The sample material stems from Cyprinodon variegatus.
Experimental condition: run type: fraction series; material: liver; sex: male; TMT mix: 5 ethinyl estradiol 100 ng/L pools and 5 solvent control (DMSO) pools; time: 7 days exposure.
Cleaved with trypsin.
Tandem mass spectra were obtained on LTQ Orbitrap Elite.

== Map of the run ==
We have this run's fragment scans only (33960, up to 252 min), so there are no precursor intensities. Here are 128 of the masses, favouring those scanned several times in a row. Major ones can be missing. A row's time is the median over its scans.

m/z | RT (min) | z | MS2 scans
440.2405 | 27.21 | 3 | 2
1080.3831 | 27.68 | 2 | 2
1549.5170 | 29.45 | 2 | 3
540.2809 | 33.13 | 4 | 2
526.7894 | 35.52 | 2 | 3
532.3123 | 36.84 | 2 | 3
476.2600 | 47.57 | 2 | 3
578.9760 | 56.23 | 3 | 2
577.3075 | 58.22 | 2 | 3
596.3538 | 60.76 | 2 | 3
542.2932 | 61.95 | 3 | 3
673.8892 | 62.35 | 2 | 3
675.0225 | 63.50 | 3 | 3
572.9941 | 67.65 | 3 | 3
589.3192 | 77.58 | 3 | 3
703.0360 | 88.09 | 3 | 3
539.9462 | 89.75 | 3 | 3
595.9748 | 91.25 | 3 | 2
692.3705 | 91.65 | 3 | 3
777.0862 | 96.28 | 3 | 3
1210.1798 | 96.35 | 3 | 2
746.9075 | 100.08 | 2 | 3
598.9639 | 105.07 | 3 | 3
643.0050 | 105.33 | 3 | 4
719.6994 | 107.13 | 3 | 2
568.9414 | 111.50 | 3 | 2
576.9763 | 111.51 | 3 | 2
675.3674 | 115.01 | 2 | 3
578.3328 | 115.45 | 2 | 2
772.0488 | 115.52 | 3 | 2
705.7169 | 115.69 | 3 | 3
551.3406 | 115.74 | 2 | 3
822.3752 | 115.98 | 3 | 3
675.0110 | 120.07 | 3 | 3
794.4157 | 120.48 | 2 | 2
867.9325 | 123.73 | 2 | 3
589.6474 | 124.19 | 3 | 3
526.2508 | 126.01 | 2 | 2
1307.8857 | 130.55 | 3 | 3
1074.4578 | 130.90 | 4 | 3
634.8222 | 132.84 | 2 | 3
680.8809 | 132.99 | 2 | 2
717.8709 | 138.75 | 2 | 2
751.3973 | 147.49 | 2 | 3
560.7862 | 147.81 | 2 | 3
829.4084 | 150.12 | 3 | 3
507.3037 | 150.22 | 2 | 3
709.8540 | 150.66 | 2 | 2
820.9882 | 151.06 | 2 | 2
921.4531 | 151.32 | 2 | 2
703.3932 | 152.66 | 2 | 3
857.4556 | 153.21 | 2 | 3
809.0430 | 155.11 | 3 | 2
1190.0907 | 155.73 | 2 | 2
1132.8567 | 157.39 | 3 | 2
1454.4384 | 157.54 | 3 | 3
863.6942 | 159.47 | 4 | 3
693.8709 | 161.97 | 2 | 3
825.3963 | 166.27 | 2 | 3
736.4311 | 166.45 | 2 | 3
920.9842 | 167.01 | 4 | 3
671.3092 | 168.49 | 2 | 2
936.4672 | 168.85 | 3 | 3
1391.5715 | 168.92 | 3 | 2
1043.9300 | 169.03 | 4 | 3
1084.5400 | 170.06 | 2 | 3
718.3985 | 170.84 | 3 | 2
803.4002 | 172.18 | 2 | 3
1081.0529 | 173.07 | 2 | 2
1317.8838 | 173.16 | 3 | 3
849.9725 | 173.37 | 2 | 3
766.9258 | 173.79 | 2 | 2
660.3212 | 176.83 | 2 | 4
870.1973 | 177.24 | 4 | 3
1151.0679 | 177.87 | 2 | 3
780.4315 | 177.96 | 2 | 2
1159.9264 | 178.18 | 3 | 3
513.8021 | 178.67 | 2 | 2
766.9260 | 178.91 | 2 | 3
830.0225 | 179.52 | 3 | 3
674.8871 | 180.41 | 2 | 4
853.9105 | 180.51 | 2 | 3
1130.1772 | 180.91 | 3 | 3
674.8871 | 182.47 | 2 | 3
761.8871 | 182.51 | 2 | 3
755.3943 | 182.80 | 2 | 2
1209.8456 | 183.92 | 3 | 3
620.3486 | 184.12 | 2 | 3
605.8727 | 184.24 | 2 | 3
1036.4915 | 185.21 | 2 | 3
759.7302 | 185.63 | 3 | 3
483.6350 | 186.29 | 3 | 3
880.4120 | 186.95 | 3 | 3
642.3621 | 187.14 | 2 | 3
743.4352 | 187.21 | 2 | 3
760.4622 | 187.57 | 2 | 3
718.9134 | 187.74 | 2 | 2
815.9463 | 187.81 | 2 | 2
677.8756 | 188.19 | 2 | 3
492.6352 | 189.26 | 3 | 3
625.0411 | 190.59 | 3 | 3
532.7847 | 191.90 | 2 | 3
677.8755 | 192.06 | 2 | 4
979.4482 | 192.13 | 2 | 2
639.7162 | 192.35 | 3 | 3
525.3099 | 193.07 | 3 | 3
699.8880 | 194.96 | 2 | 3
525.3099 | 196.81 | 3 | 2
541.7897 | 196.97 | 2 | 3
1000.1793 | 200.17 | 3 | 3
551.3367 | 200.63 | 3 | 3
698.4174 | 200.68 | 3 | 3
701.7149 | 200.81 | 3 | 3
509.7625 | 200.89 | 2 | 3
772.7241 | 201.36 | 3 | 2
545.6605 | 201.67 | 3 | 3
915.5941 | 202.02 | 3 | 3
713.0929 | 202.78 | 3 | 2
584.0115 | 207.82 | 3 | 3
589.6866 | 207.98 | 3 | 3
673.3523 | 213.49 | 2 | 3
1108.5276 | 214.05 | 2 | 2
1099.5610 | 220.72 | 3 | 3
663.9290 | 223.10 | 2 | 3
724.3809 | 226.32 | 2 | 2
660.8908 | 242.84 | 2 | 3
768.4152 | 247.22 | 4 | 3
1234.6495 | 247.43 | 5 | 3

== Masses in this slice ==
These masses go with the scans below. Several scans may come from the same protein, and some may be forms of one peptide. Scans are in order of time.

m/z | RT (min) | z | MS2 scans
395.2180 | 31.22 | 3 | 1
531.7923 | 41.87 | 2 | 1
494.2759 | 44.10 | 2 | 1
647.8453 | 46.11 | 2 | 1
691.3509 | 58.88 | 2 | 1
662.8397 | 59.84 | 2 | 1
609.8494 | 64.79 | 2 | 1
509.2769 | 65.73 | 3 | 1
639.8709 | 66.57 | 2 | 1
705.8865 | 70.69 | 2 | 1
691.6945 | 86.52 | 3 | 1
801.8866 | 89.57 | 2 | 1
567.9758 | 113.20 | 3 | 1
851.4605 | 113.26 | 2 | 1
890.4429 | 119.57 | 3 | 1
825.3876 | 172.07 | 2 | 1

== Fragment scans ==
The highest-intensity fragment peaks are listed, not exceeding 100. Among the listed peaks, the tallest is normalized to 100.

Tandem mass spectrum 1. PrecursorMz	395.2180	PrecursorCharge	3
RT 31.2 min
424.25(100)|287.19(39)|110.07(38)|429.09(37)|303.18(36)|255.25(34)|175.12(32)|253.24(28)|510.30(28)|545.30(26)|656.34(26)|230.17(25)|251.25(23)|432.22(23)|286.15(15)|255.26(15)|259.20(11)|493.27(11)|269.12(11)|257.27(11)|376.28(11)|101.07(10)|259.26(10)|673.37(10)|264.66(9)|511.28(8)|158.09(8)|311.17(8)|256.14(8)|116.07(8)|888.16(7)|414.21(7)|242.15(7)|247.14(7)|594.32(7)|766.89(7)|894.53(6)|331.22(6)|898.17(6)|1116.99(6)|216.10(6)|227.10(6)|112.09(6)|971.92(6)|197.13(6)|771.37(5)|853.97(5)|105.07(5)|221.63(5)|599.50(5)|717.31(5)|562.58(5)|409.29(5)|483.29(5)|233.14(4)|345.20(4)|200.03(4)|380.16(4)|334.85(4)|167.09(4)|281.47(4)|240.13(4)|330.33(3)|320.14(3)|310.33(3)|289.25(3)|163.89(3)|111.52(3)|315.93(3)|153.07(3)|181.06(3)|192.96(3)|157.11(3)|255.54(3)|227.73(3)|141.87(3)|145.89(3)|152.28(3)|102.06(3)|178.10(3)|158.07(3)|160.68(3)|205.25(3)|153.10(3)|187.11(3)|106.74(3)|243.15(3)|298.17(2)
Interpretation: [+229.1629]-GHSQLEQR 99%
Source protein: Exonuclease 3'-5' domain containing 3 (A0A3Q2GHT5)
Assignments:
immonium Q 101.07
immonium E 102.06
immonium H 110.07
immonium R-NH3 112.09
y1-H2O 157.11
y1-NH3 158.09
y1 175.12
internal SQ 216.10
whole tag 230.17
internal QL 242.15
b3-H2O++ 247.14
b3++ 256.14
a1 259.20
y2-NH3 286.15
b1 287.19
y2 303.18
b4-H2O++ 311.17
y3-H2O 414.21
b2 424.25
y3 432.22
a3 483.29
b3-H2O 493.27
b3 511.28
y4 545.30
y5-NH3 656.34
y5 673.37

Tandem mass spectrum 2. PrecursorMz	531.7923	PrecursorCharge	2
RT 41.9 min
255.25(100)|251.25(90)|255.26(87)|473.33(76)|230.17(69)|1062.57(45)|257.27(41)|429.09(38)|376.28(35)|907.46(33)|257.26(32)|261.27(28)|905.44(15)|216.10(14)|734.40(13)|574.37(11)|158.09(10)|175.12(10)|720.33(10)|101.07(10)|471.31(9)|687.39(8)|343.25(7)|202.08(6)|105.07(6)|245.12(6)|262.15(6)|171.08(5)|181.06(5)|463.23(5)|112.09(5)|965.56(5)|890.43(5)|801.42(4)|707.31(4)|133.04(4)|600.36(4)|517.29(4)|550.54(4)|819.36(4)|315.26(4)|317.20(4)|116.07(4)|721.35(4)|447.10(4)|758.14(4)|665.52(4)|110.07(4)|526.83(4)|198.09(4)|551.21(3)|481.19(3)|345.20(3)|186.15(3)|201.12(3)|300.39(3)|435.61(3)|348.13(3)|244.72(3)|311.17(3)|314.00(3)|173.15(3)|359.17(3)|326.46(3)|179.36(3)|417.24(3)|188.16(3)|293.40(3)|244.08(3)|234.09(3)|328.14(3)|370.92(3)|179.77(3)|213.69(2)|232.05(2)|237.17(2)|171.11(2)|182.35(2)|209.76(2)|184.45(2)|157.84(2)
Interpretation: [+229.1629]-LQESNSR 85%
Source protein: Biogenesis of lysosome-related organelles complex 1 subunit 3 (A0A3Q2ED19)
Assignments:
immonium Q 101.07
immonium R-NH3 112.09
y1-NH3 158.09
y1 175.12
whole tag 230.17
y2-NH3 245.12
y2 262.15
a1 315.26
b1 343.25
y3-NH3 359.17
y4 463.23
b2 471.31
b3 600.36
b4 687.39
y6 720.33
precursor 1062.57

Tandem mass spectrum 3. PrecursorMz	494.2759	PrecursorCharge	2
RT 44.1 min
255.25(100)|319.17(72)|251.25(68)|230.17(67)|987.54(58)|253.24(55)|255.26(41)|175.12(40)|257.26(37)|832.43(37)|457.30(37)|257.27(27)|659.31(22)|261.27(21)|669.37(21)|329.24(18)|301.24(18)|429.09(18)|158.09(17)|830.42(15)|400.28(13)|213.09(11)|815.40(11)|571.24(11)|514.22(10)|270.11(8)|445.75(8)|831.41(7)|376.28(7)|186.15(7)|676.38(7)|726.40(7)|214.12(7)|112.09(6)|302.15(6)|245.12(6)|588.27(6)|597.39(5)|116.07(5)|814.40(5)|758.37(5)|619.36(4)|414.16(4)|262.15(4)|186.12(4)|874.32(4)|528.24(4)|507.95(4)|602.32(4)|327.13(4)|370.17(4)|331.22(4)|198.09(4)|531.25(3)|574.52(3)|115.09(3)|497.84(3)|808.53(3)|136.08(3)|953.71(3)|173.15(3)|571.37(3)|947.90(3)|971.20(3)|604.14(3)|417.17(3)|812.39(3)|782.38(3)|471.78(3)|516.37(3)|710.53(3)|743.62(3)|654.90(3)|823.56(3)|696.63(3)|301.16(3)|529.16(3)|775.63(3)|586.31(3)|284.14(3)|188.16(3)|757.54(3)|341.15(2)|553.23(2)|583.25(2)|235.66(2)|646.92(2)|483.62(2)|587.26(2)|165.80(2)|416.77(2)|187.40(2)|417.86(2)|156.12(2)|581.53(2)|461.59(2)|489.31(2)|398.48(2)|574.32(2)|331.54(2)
Interpretation: [+229.1629]-VAGPDGSR 99%
Source protein: Beta-ureidopropionase (A0A3Q2FY25)
Assignments:
immonium R-NH3 112.09
y1-NH3 158.09
y1 175.12
whole tag 230.17
y2-NH3 245.12
y2 262.15
internal GPD 270.11
y3-H2O 301.16
a1 301.24
y3-NH3 302.15
y3 319.17
internal GPDG 327.13
b1 329.24
internal AGPD 341.15
b2 400.28
y4-NH3 417.17
b3 457.30
y5-NH3 514.22
y5 531.25
y6-NH3 571.24
y6 588.27
y7 659.31
b5 669.37
b6 726.40
precursor 987.54

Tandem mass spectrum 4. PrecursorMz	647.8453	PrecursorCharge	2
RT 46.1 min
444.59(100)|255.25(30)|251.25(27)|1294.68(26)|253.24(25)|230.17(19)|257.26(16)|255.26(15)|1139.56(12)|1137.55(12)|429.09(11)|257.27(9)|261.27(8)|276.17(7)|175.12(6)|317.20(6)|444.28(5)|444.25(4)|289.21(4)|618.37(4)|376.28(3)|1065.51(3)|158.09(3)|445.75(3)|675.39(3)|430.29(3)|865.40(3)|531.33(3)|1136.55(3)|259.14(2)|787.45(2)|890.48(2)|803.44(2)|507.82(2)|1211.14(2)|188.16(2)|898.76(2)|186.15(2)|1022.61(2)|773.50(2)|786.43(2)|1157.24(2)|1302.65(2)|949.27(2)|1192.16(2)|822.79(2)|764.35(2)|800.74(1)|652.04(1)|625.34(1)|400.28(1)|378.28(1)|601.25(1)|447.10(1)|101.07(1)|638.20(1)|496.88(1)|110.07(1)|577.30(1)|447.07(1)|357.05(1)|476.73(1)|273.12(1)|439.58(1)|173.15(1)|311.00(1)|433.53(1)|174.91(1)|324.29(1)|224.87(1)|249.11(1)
Interpretation: [+229.1629]-SITSGQSETR 90%
Source protein: Exonuclease 3'-5' domain containing 3 (A0A3Q2GHT5)
Assignments:
immonium Q 101.07
y1-NH3 158.09
y1 175.12
whole tag 230.17
y2-NH3 259.14
y2 276.17
a1 289.21
b1 317.20
b2 430.29
b3 531.33
b4 618.37
b5 675.39
y7 764.35
b6 803.44
y8 865.40
b7 890.48
precursor 1294.68

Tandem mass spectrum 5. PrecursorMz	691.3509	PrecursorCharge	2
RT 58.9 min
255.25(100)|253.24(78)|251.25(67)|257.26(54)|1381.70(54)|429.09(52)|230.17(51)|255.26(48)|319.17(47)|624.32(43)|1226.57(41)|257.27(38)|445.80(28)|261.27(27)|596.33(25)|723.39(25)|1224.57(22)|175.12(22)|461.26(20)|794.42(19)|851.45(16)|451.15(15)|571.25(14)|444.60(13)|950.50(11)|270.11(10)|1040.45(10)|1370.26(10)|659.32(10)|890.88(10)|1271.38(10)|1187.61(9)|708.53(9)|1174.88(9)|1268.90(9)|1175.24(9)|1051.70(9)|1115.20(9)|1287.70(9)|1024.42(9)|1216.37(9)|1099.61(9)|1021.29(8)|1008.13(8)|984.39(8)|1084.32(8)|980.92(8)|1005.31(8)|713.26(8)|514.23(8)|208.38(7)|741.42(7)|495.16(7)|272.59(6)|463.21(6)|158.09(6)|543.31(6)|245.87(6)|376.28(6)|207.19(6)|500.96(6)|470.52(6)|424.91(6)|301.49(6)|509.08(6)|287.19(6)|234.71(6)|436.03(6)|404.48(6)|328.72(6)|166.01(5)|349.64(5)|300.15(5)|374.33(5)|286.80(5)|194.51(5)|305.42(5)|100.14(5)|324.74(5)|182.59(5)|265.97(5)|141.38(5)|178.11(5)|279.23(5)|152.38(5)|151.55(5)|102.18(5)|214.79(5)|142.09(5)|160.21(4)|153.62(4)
Against scan 3, the neutral mass is about 394.15 Da heavier. Shared peaks include that scan's y1, y3 and y7. Shifted by that mass: that scan's b1 to 723.39 (b5 here), b2 to 794.42 (b6 here), b3 to 851.45 (b7 here).
Interpretation: [+229.1629]-GSSYVAGPDGSR 99%
Source protein: Beta-ureidopropionase (A0A3Q2FY25)
Assignments:
y1-NH3 158.09
y1 175.12
whole tag 230.17
b1 287.19
y3 319.17
b3 461.26
y5-NH3 514.23
y6-NH3 571.25
a4 596.33
b4 624.32
y7 659.32
b5 723.39
b6 794.42
b7 851.45

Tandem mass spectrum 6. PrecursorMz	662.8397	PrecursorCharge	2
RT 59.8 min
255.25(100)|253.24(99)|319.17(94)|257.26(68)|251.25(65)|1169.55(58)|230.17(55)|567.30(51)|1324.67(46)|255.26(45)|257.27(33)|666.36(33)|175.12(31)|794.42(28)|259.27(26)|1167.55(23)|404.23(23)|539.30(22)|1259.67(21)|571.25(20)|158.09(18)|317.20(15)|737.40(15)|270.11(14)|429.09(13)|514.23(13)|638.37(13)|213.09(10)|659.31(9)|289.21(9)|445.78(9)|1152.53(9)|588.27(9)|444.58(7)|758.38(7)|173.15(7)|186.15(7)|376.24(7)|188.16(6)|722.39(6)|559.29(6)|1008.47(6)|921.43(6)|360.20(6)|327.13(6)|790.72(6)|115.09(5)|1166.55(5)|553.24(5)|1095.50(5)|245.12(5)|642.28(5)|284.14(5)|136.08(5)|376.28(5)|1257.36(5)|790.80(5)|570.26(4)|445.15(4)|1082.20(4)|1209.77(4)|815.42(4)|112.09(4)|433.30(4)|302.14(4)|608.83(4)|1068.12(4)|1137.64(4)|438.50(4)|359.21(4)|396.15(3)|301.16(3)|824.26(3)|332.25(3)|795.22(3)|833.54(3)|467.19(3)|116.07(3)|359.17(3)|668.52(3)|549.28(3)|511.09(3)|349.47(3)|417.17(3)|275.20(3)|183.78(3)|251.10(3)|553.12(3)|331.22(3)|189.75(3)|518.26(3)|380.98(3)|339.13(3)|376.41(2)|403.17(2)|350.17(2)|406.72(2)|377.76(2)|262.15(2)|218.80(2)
Relative to scan 5, this peptide measures about 57.02 Da lighter. Shared peaks include that scan's y1, y3 and y7. Moved by the same mass: scan 5's b3 to 404.23 (b2 here), b4 to 567.30 (b3 here), b5 to 666.36 (b4 here), b6 to 737.40 (b5 here), b7 to 794.42 (b6 here).
Interpretation: [+229.1629]-SSYVAGPDGSR 99%
Source protein: Beta-ureidopropionase (A0A3Q2FY25)
Assignments:
immonium R-NH3 112.09
immonium Y 136.08
y1-NH3 158.09
y1 175.12
whole tag 230.17
y2-NH3 245.12
y2 262.15
internal GPD 270.11
a1 289.21
y3-H2O 301.16
y3-NH3 302.14
b1 317.20
y3 319.17
internal GPDG 327.13
internal SYV 350.17
a2 376.24
b2 404.23
y4-NH3 417.17
y5-NH3 514.23
a3 539.30
b3-H2O 549.28
b3 567.30
y6-H2O 570.26
y6-NH3 571.25
y6 588.27
a4 638.37
y7-NH3 642.28
y7 659.31
b4 666.36
b5 737.40
y8 758.38
b6 794.42
y9 921.43
y10 1008.47
precursor 1324.67

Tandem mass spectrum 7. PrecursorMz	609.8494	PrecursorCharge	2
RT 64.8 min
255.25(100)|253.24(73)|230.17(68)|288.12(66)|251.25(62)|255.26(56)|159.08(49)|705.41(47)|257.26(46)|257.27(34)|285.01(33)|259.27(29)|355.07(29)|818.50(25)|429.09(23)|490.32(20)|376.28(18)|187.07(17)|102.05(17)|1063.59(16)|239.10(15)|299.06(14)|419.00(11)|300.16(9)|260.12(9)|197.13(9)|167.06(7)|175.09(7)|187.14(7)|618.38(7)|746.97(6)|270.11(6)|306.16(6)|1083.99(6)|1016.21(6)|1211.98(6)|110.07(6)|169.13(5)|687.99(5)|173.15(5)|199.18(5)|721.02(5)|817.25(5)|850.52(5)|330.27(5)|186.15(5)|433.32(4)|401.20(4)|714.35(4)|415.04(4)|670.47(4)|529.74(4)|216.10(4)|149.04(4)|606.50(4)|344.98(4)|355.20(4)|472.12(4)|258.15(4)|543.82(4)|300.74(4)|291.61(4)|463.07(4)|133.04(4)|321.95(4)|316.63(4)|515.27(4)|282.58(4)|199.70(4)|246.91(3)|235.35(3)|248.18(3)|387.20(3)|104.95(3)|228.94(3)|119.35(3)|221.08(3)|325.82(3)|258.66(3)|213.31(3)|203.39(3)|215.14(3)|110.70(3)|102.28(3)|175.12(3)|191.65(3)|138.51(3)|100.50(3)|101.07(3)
Interpretation: TGEILSQNK[+229.1629] 99%
Source protein: Nuclear protein localization protein 4 homolog (A0A3Q2DFR7)
Assignments:
immonium Q 101.07
immonium E 102.05
b2 159.08
whole tag 230.17
a3 260.12
b3-H2O 270.11
b3 288.12
internal GEI 300.16
y1 376.28
b4 401.20
y2 490.32
y3 618.38
y4 705.41
y5 818.50

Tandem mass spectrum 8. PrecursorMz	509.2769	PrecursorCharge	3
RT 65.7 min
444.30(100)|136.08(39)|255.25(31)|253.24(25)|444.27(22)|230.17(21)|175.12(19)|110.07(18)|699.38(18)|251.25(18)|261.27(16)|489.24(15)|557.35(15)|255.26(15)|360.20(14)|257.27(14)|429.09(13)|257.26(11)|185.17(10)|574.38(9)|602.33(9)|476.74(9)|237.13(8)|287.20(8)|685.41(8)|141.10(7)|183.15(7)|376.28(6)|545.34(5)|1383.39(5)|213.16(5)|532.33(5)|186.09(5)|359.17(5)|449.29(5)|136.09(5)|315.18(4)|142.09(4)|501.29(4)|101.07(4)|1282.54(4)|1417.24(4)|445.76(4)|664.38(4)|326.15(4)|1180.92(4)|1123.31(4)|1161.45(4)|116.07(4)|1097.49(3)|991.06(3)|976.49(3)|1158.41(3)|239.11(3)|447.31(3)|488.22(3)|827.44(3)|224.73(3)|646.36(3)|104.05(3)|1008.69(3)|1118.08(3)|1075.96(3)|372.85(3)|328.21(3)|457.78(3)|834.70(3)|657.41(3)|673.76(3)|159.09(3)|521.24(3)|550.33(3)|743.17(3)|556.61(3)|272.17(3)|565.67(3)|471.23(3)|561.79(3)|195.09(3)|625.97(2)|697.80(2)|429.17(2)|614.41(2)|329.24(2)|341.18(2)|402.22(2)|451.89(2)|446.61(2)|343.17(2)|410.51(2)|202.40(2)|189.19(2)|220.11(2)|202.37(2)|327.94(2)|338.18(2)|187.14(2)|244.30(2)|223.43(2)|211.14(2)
Interpretation: VIVHTNYPLEGQR 99%
Source protein: Amylo-alpha-1, 6-glucosidase, 4-alpha-glucanotransferase a (A0A3Q2DR60)
Assignments:
immonium Q 101.07
immonium H 110.07
immonium Y 136.08
y1 175.12
a2 185.17
b2 213.16
internal VHT 338.18
y6-H2O++ 341.18
y3-NH3 343.17
y3 360.20
b4 449.29
y4-H2O 471.23
y4 489.24
b5-H2O 532.33
b5 550.33
y5 602.33
b6-H2O 646.36
b6 664.38
y6 699.38
b7 827.44
y8 976.49

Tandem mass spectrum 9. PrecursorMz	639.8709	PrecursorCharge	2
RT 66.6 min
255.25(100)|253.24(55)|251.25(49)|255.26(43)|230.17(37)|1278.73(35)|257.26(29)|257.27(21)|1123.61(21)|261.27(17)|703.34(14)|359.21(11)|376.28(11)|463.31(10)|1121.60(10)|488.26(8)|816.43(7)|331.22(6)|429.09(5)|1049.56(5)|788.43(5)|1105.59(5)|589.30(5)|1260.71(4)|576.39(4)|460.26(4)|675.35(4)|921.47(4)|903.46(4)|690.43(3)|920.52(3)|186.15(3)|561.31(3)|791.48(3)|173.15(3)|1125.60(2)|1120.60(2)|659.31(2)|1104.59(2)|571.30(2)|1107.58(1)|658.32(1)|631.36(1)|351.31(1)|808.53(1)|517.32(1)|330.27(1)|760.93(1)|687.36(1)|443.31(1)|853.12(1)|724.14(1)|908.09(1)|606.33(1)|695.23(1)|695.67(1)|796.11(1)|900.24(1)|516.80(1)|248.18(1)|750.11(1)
Interpretation: [+229.1629]-EETNLSK[+229.1629] 90%
Source protein: Acetoacetyl-CoA synthetase (A0A3Q2CVV0)
Assignments:
whole tag 230.17
a1 331.22
b1 359.21
y1 376.28
a2 460.26
y2 463.31
b2 488.26
a3 561.31
b3-H2O 571.30
y3 576.39
b3 589.30
precursor-NH3++ 631.36
a4 675.35
y4 690.43
b4 703.34
a5 788.43
y5 791.48
b5 816.43
b6 903.46
y6 920.52
precursor 1278.73

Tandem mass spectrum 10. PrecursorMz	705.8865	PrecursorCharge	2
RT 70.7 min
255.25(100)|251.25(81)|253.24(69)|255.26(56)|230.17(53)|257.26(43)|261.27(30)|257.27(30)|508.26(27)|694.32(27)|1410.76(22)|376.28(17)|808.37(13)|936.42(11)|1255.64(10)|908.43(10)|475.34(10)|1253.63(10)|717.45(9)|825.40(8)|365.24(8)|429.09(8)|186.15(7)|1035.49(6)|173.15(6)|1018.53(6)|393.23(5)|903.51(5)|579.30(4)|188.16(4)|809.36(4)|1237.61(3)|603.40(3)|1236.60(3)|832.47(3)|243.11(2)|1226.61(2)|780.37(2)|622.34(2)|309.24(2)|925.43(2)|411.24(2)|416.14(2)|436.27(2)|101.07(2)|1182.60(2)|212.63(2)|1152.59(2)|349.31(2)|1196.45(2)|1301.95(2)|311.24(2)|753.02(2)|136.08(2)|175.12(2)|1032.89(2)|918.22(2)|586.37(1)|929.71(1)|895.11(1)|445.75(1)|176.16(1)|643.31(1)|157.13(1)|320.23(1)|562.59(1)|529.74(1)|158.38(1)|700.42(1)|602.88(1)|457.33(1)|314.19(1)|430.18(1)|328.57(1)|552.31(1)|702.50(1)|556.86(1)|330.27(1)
Interpretation: [+229.1629]-YDADNQVK[+229.1629] 99%
Source protein: carnitine O-palmitoyltransferase (A0A3Q2D2D2)
Assignments:
immonium Q 101.07
immonium Y 136.08
whole tag 230.17
a1 365.24
y1 376.28
b1 393.23
internal DADN 416.14
y2-H2O 457.33
y2 475.34
b2 508.26
b3 579.30
y3-NH3 586.37
y3 603.40
b4 694.32
y4-NH3 700.42
y4 717.45
a5 780.37
b5 808.37
y5 832.47
y6 903.51
a6 908.43
b6 936.42
y7 1018.53
b7 1035.49
precursor 1410.76

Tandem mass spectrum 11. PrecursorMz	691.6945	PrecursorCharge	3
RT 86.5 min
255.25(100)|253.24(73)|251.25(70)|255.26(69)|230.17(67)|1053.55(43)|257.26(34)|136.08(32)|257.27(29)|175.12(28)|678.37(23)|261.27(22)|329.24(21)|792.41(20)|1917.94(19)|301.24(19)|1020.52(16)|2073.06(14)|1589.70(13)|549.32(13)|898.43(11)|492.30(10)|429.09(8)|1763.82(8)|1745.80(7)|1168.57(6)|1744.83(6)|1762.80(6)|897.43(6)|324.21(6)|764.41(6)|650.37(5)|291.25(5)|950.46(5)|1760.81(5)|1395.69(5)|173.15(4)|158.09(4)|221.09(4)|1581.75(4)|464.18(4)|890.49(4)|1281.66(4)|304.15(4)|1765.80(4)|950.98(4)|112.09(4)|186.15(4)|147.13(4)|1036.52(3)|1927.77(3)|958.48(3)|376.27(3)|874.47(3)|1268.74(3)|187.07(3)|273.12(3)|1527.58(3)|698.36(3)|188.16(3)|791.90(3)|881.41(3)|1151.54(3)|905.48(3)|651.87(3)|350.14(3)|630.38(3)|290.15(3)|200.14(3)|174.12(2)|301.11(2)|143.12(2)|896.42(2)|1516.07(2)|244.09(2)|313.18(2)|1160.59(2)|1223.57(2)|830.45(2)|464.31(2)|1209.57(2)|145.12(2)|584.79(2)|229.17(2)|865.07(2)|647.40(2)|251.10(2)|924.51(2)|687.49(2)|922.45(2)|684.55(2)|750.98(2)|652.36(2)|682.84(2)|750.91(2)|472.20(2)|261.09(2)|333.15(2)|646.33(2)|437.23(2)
Interpretation: [+229.1629]-VYGENIDYNEK[+229.1629]DR 99%
Source protein: Sodium/potassium-transporting ATPase subunit beta (A0A3Q2DP49)
Assignments:
immonium R-NH3 112.09
immonium Y 136.08
y1-NH3 158.09
y1 175.12
whole tag 230.17
y2-NH3 273.12
y2 290.15
internal GEN 301.11
a1 301.24
y3++ 324.21
b1 329.24
internal YGE 350.14
y5-NH3++ 437.23
internal YGEN 464.18
a2 464.31
internal ENID 472.20
b2 492.30
b3 549.32
y7++ 584.79
y3-NH3 630.38
y3 647.40
a4 650.37
b4 678.37
y9++ 698.36
a5 764.41
b5 792.41
y5 890.49
b6 905.48
b7 1020.52
y6-NH3 1036.52
y6 1053.55
y7-NH3 1151.54
y7 1168.57
y8 1281.66
y9 1395.69
y12 1744.83
precursor 2073.06

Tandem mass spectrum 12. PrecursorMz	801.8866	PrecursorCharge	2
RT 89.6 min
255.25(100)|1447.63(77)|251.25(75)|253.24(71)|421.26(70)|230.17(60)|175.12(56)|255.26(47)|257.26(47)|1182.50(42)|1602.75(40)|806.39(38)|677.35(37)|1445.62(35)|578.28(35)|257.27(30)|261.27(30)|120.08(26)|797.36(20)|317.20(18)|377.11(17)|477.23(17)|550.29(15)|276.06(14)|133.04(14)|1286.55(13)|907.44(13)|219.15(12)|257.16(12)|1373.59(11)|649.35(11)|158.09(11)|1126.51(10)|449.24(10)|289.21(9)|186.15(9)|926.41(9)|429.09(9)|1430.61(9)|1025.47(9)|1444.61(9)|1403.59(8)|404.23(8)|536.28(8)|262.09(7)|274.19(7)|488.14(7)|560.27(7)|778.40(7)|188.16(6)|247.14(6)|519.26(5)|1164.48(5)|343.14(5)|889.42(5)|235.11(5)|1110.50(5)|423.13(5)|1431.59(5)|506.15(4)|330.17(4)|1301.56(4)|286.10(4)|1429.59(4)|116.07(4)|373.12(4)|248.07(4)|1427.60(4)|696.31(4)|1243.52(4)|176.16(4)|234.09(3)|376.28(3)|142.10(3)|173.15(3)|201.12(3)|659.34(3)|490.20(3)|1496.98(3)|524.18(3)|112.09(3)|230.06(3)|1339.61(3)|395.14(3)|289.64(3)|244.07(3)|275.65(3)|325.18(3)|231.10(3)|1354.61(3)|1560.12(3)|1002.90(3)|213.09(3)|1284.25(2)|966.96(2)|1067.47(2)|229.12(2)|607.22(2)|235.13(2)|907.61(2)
Interpretation: [+229.1629]-SC[+57.0215]TVETC[+57.0215]DFVR 90%
Source protein: carnitine O-palmitoyltransferase (A0A3Q2D2D2)
Assignments:
immonium R-NH3 112.09
immonium F 120.08
immonium C(cam) 133.04
y1-NH3 158.09
y1 175.12
whole tag 230.17
y2-NH3 257.16
y2 274.19
a1 289.21
b1 317.20
internal TVE 330.17
internal TC[+57.0215]D 377.11
y3-NH3 404.23
y3 421.26
internal C[+57.0215]DF 423.13
a2 449.24
b2 477.23
internal C[+57.0215]TVE 490.20
internal ETC[+57.0215]D 506.15
y4-NH3 519.26
internal TC[+57.0215]DF 524.18
y4 536.28
a3 550.29
b3-H2O 560.27
b3 578.28
a4 649.35
b4-H2O 659.34
b4 677.35
y5 696.31
a5 778.40
y6 797.36
b5 806.39
b6-H2O 889.42
b6 907.44
y7 926.41
y8 1025.47
b7 1067.47
y9 1126.51
b8-H2O 1164.48
b8 1182.50
y10 1286.55
precursor 1602.75

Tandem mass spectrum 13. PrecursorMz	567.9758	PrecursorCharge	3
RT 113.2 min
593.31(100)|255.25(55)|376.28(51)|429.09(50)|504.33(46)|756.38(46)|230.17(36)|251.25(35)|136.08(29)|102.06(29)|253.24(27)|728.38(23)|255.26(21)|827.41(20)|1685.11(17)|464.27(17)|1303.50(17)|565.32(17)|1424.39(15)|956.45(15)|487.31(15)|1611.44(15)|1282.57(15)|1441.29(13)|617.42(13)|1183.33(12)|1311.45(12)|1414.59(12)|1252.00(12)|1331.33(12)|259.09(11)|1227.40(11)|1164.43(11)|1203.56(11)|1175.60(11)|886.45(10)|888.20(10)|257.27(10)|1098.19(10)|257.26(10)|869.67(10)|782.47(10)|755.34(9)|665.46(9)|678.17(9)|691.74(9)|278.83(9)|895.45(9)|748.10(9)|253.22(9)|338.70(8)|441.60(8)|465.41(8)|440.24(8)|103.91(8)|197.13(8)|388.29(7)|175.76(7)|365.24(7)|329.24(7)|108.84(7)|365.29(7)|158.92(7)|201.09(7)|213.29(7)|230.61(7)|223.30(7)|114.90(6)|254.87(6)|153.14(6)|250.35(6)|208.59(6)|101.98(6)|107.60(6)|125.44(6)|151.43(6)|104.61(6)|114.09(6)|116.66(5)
Interpretation: [+229.1629]-YAEYAEELQK[+229.1629] 99%
Source protein: Beta-ureidopropionase (A0A3Q2FY25)
Assignments:
immonium E 102.06
immonium Y 136.08
whole tag 230.17
a1 365.24
y1 376.28
b2 464.27
y2-NH3 487.31
y2 504.33
a3 565.32
b3 593.31
y3 617.42
a4 728.38
b4 756.38
b5 827.41
b6 956.45

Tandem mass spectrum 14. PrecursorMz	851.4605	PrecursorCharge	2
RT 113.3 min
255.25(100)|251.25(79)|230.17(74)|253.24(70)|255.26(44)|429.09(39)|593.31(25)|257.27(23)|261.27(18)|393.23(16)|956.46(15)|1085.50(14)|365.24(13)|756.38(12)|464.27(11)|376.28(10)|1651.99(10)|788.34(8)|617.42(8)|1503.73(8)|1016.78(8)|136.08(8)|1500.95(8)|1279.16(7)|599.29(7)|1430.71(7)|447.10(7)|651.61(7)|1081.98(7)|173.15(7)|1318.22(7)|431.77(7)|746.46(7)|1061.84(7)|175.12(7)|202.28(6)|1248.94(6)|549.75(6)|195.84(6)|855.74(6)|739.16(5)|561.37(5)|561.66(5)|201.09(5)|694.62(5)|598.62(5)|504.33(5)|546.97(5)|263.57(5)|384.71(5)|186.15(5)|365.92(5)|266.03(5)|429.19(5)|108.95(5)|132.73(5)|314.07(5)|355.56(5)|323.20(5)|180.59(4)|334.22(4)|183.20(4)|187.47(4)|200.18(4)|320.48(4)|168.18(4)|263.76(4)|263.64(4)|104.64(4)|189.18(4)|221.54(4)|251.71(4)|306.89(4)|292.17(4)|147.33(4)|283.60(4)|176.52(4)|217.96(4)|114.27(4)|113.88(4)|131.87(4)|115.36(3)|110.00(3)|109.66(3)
The same neutral mass as scan 13, in a different charge state and at about the same time. Shared peaks include scan 13's b2, b3, b4, b6, y1, y2 and y3.
Interpretation: [+229.1629]-YAEYAEELQK[+229.1629] 99%
Source protein: Beta-ureidopropionase (A0A3Q2FY25)
Assignments:
immonium Y 136.08
whole tag 230.17
a1 365.24
y1 376.28
b1 393.23
b2 464.27
y2 504.33
b3 593.31
y3 617.42
y4 746.46
b4 756.38
b6 956.46
b7 1085.50

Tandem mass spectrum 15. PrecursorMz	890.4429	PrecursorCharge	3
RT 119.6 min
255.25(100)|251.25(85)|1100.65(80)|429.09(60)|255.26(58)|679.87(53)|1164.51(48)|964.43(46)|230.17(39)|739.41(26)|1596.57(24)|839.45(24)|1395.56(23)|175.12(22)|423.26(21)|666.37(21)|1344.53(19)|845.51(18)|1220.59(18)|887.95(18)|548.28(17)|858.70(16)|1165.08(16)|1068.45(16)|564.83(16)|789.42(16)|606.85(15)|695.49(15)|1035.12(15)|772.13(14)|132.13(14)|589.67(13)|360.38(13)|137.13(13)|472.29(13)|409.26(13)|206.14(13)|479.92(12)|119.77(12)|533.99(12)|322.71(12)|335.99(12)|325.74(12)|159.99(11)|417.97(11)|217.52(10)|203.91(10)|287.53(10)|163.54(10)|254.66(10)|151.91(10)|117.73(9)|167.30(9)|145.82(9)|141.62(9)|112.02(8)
Interpretation: [+229.1629]-EK[+229.1629]EPWTEFAESAEEGNTTR 90%
Source protein: Beta-ureidopropionase (A0A3Q2FY25)
Assignments:
y1 175.12
whole tag 230.17
b3++ 423.26
y5 548.28
b5++ 564.83
b7++ 679.87
b3 845.51
b11-H2O++ 887.95
y9 964.43
y11 1164.51

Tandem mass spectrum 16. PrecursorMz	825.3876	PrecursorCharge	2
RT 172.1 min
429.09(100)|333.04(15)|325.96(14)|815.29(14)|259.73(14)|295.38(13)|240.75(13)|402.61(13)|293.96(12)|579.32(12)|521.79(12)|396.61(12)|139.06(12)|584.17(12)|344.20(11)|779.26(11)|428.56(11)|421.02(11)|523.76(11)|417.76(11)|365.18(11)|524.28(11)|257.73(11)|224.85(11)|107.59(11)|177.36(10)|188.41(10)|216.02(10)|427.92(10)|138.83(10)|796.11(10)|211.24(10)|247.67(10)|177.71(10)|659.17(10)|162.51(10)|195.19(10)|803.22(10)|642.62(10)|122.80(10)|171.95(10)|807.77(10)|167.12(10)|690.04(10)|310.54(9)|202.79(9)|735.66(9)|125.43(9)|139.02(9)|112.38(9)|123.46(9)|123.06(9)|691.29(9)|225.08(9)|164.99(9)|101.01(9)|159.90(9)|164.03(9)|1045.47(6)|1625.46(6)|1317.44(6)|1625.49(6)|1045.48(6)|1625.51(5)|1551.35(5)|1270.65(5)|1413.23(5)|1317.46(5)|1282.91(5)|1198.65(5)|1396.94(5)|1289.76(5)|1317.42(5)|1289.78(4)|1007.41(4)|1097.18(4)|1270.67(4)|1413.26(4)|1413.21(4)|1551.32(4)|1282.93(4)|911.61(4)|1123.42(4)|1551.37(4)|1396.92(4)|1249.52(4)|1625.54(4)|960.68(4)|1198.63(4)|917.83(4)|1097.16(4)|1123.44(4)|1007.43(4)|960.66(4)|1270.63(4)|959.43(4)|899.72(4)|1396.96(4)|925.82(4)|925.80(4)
Interpretation: no reliable match

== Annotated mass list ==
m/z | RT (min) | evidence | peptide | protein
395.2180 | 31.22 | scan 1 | [+229.1629]-GHSQLEQR | Exonuclease 3'-5' domain containing 3 (A0A3Q2GHT5)
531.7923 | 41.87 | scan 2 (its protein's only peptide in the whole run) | [+229.1629]-LQESNSR | Biogenesis of lysosome-related organelles complex 1 subunit 3 (A0A3Q2ED19) (rests on one peptide)
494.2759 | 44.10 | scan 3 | [+229.1629]-VAGPDGSR | Beta-ureidopropionase (A0A3Q2FY25)
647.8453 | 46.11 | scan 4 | [+229.1629]-SITSGQSETR | Exonuclease 3'-5' domain containing 3 (A0A3Q2GHT5)
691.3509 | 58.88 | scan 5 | [+229.1629]-GSSYVAGPDGSR | Beta-ureidopropionase (A0A3Q2FY25)
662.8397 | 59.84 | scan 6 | [+229.1629]-SSYVAGPDGSR | Beta-ureidopropionase (A0A3Q2FY25)
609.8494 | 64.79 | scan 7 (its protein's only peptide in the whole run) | TGEILSQNK[+229.1629] | Nuclear protein localization protein 4 homolog (A0A3Q2DFR7) (rests on one peptide)
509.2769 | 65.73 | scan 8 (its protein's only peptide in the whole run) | VIVHTNYPLEGQR | Amylo-alpha-1, 6-glucosidase, 4-alpha-glucanotransferase a (A0A3Q2DR60) (rests on one peptide)
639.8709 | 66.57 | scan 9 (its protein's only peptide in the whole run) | [+229.1629]-EETNLSK[+229.1629] | Acetoacetyl-CoA synthetase (A0A3Q2CVV0) (rests on one peptide)
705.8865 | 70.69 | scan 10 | [+229.1629]-YDADNQVK[+229.1629] | carnitine O-palmitoyltransferase (A0A3Q2D2D2)
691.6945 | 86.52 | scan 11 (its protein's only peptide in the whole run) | [+229.1629]-VYGENIDYNEK[+229.1629]DR | Sodium/potassium-transporting ATPase subunit beta (A0A3Q2DP49) (rests on one peptide)
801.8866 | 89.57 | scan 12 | [+229.1629]-SC[+57.0215]TVETC[+57.0215]DFVR | carnitine O-palmitoyltransferase (A0A3Q2D2D2)
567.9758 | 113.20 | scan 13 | [+229.1629]-YAEYAEELQK[+229.1629] | Beta-ureidopropionase (A0A3Q2FY25)
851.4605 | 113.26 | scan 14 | [+229.1629]-YAEYAEELQK[+229.1629] | Beta-ureidopropionase (A0A3Q2FY25)
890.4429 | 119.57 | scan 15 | [+229.1629]-EK[+229.1629]EPWTEFAESAEEGNTTR | Beta-ureidopropionase (A0A3Q2FY25)
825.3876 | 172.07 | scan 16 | unassigned | -

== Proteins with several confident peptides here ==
- Scans 1 and 4: 2 peptides of Exonuclease 3'-5' domain containing 3 (A0A3Q2GHT5). These scans cover residues 191-198 and 590-599 of its 895 residues.
- Scans 3, 5, 6, 13, 14 and 15: 5 peptides of Beta-ureidopropionase (A0A3Q2FY25). These scans cover residues 131-149, 314-325 and 361-370 of its 383 residues.
- Scans 10 and 12: 2 peptides of carnitine O-palmitoyltransferase (A0A3Q2D2D2). These scans cover residues 427-434 and 606-616 of its 771 residues.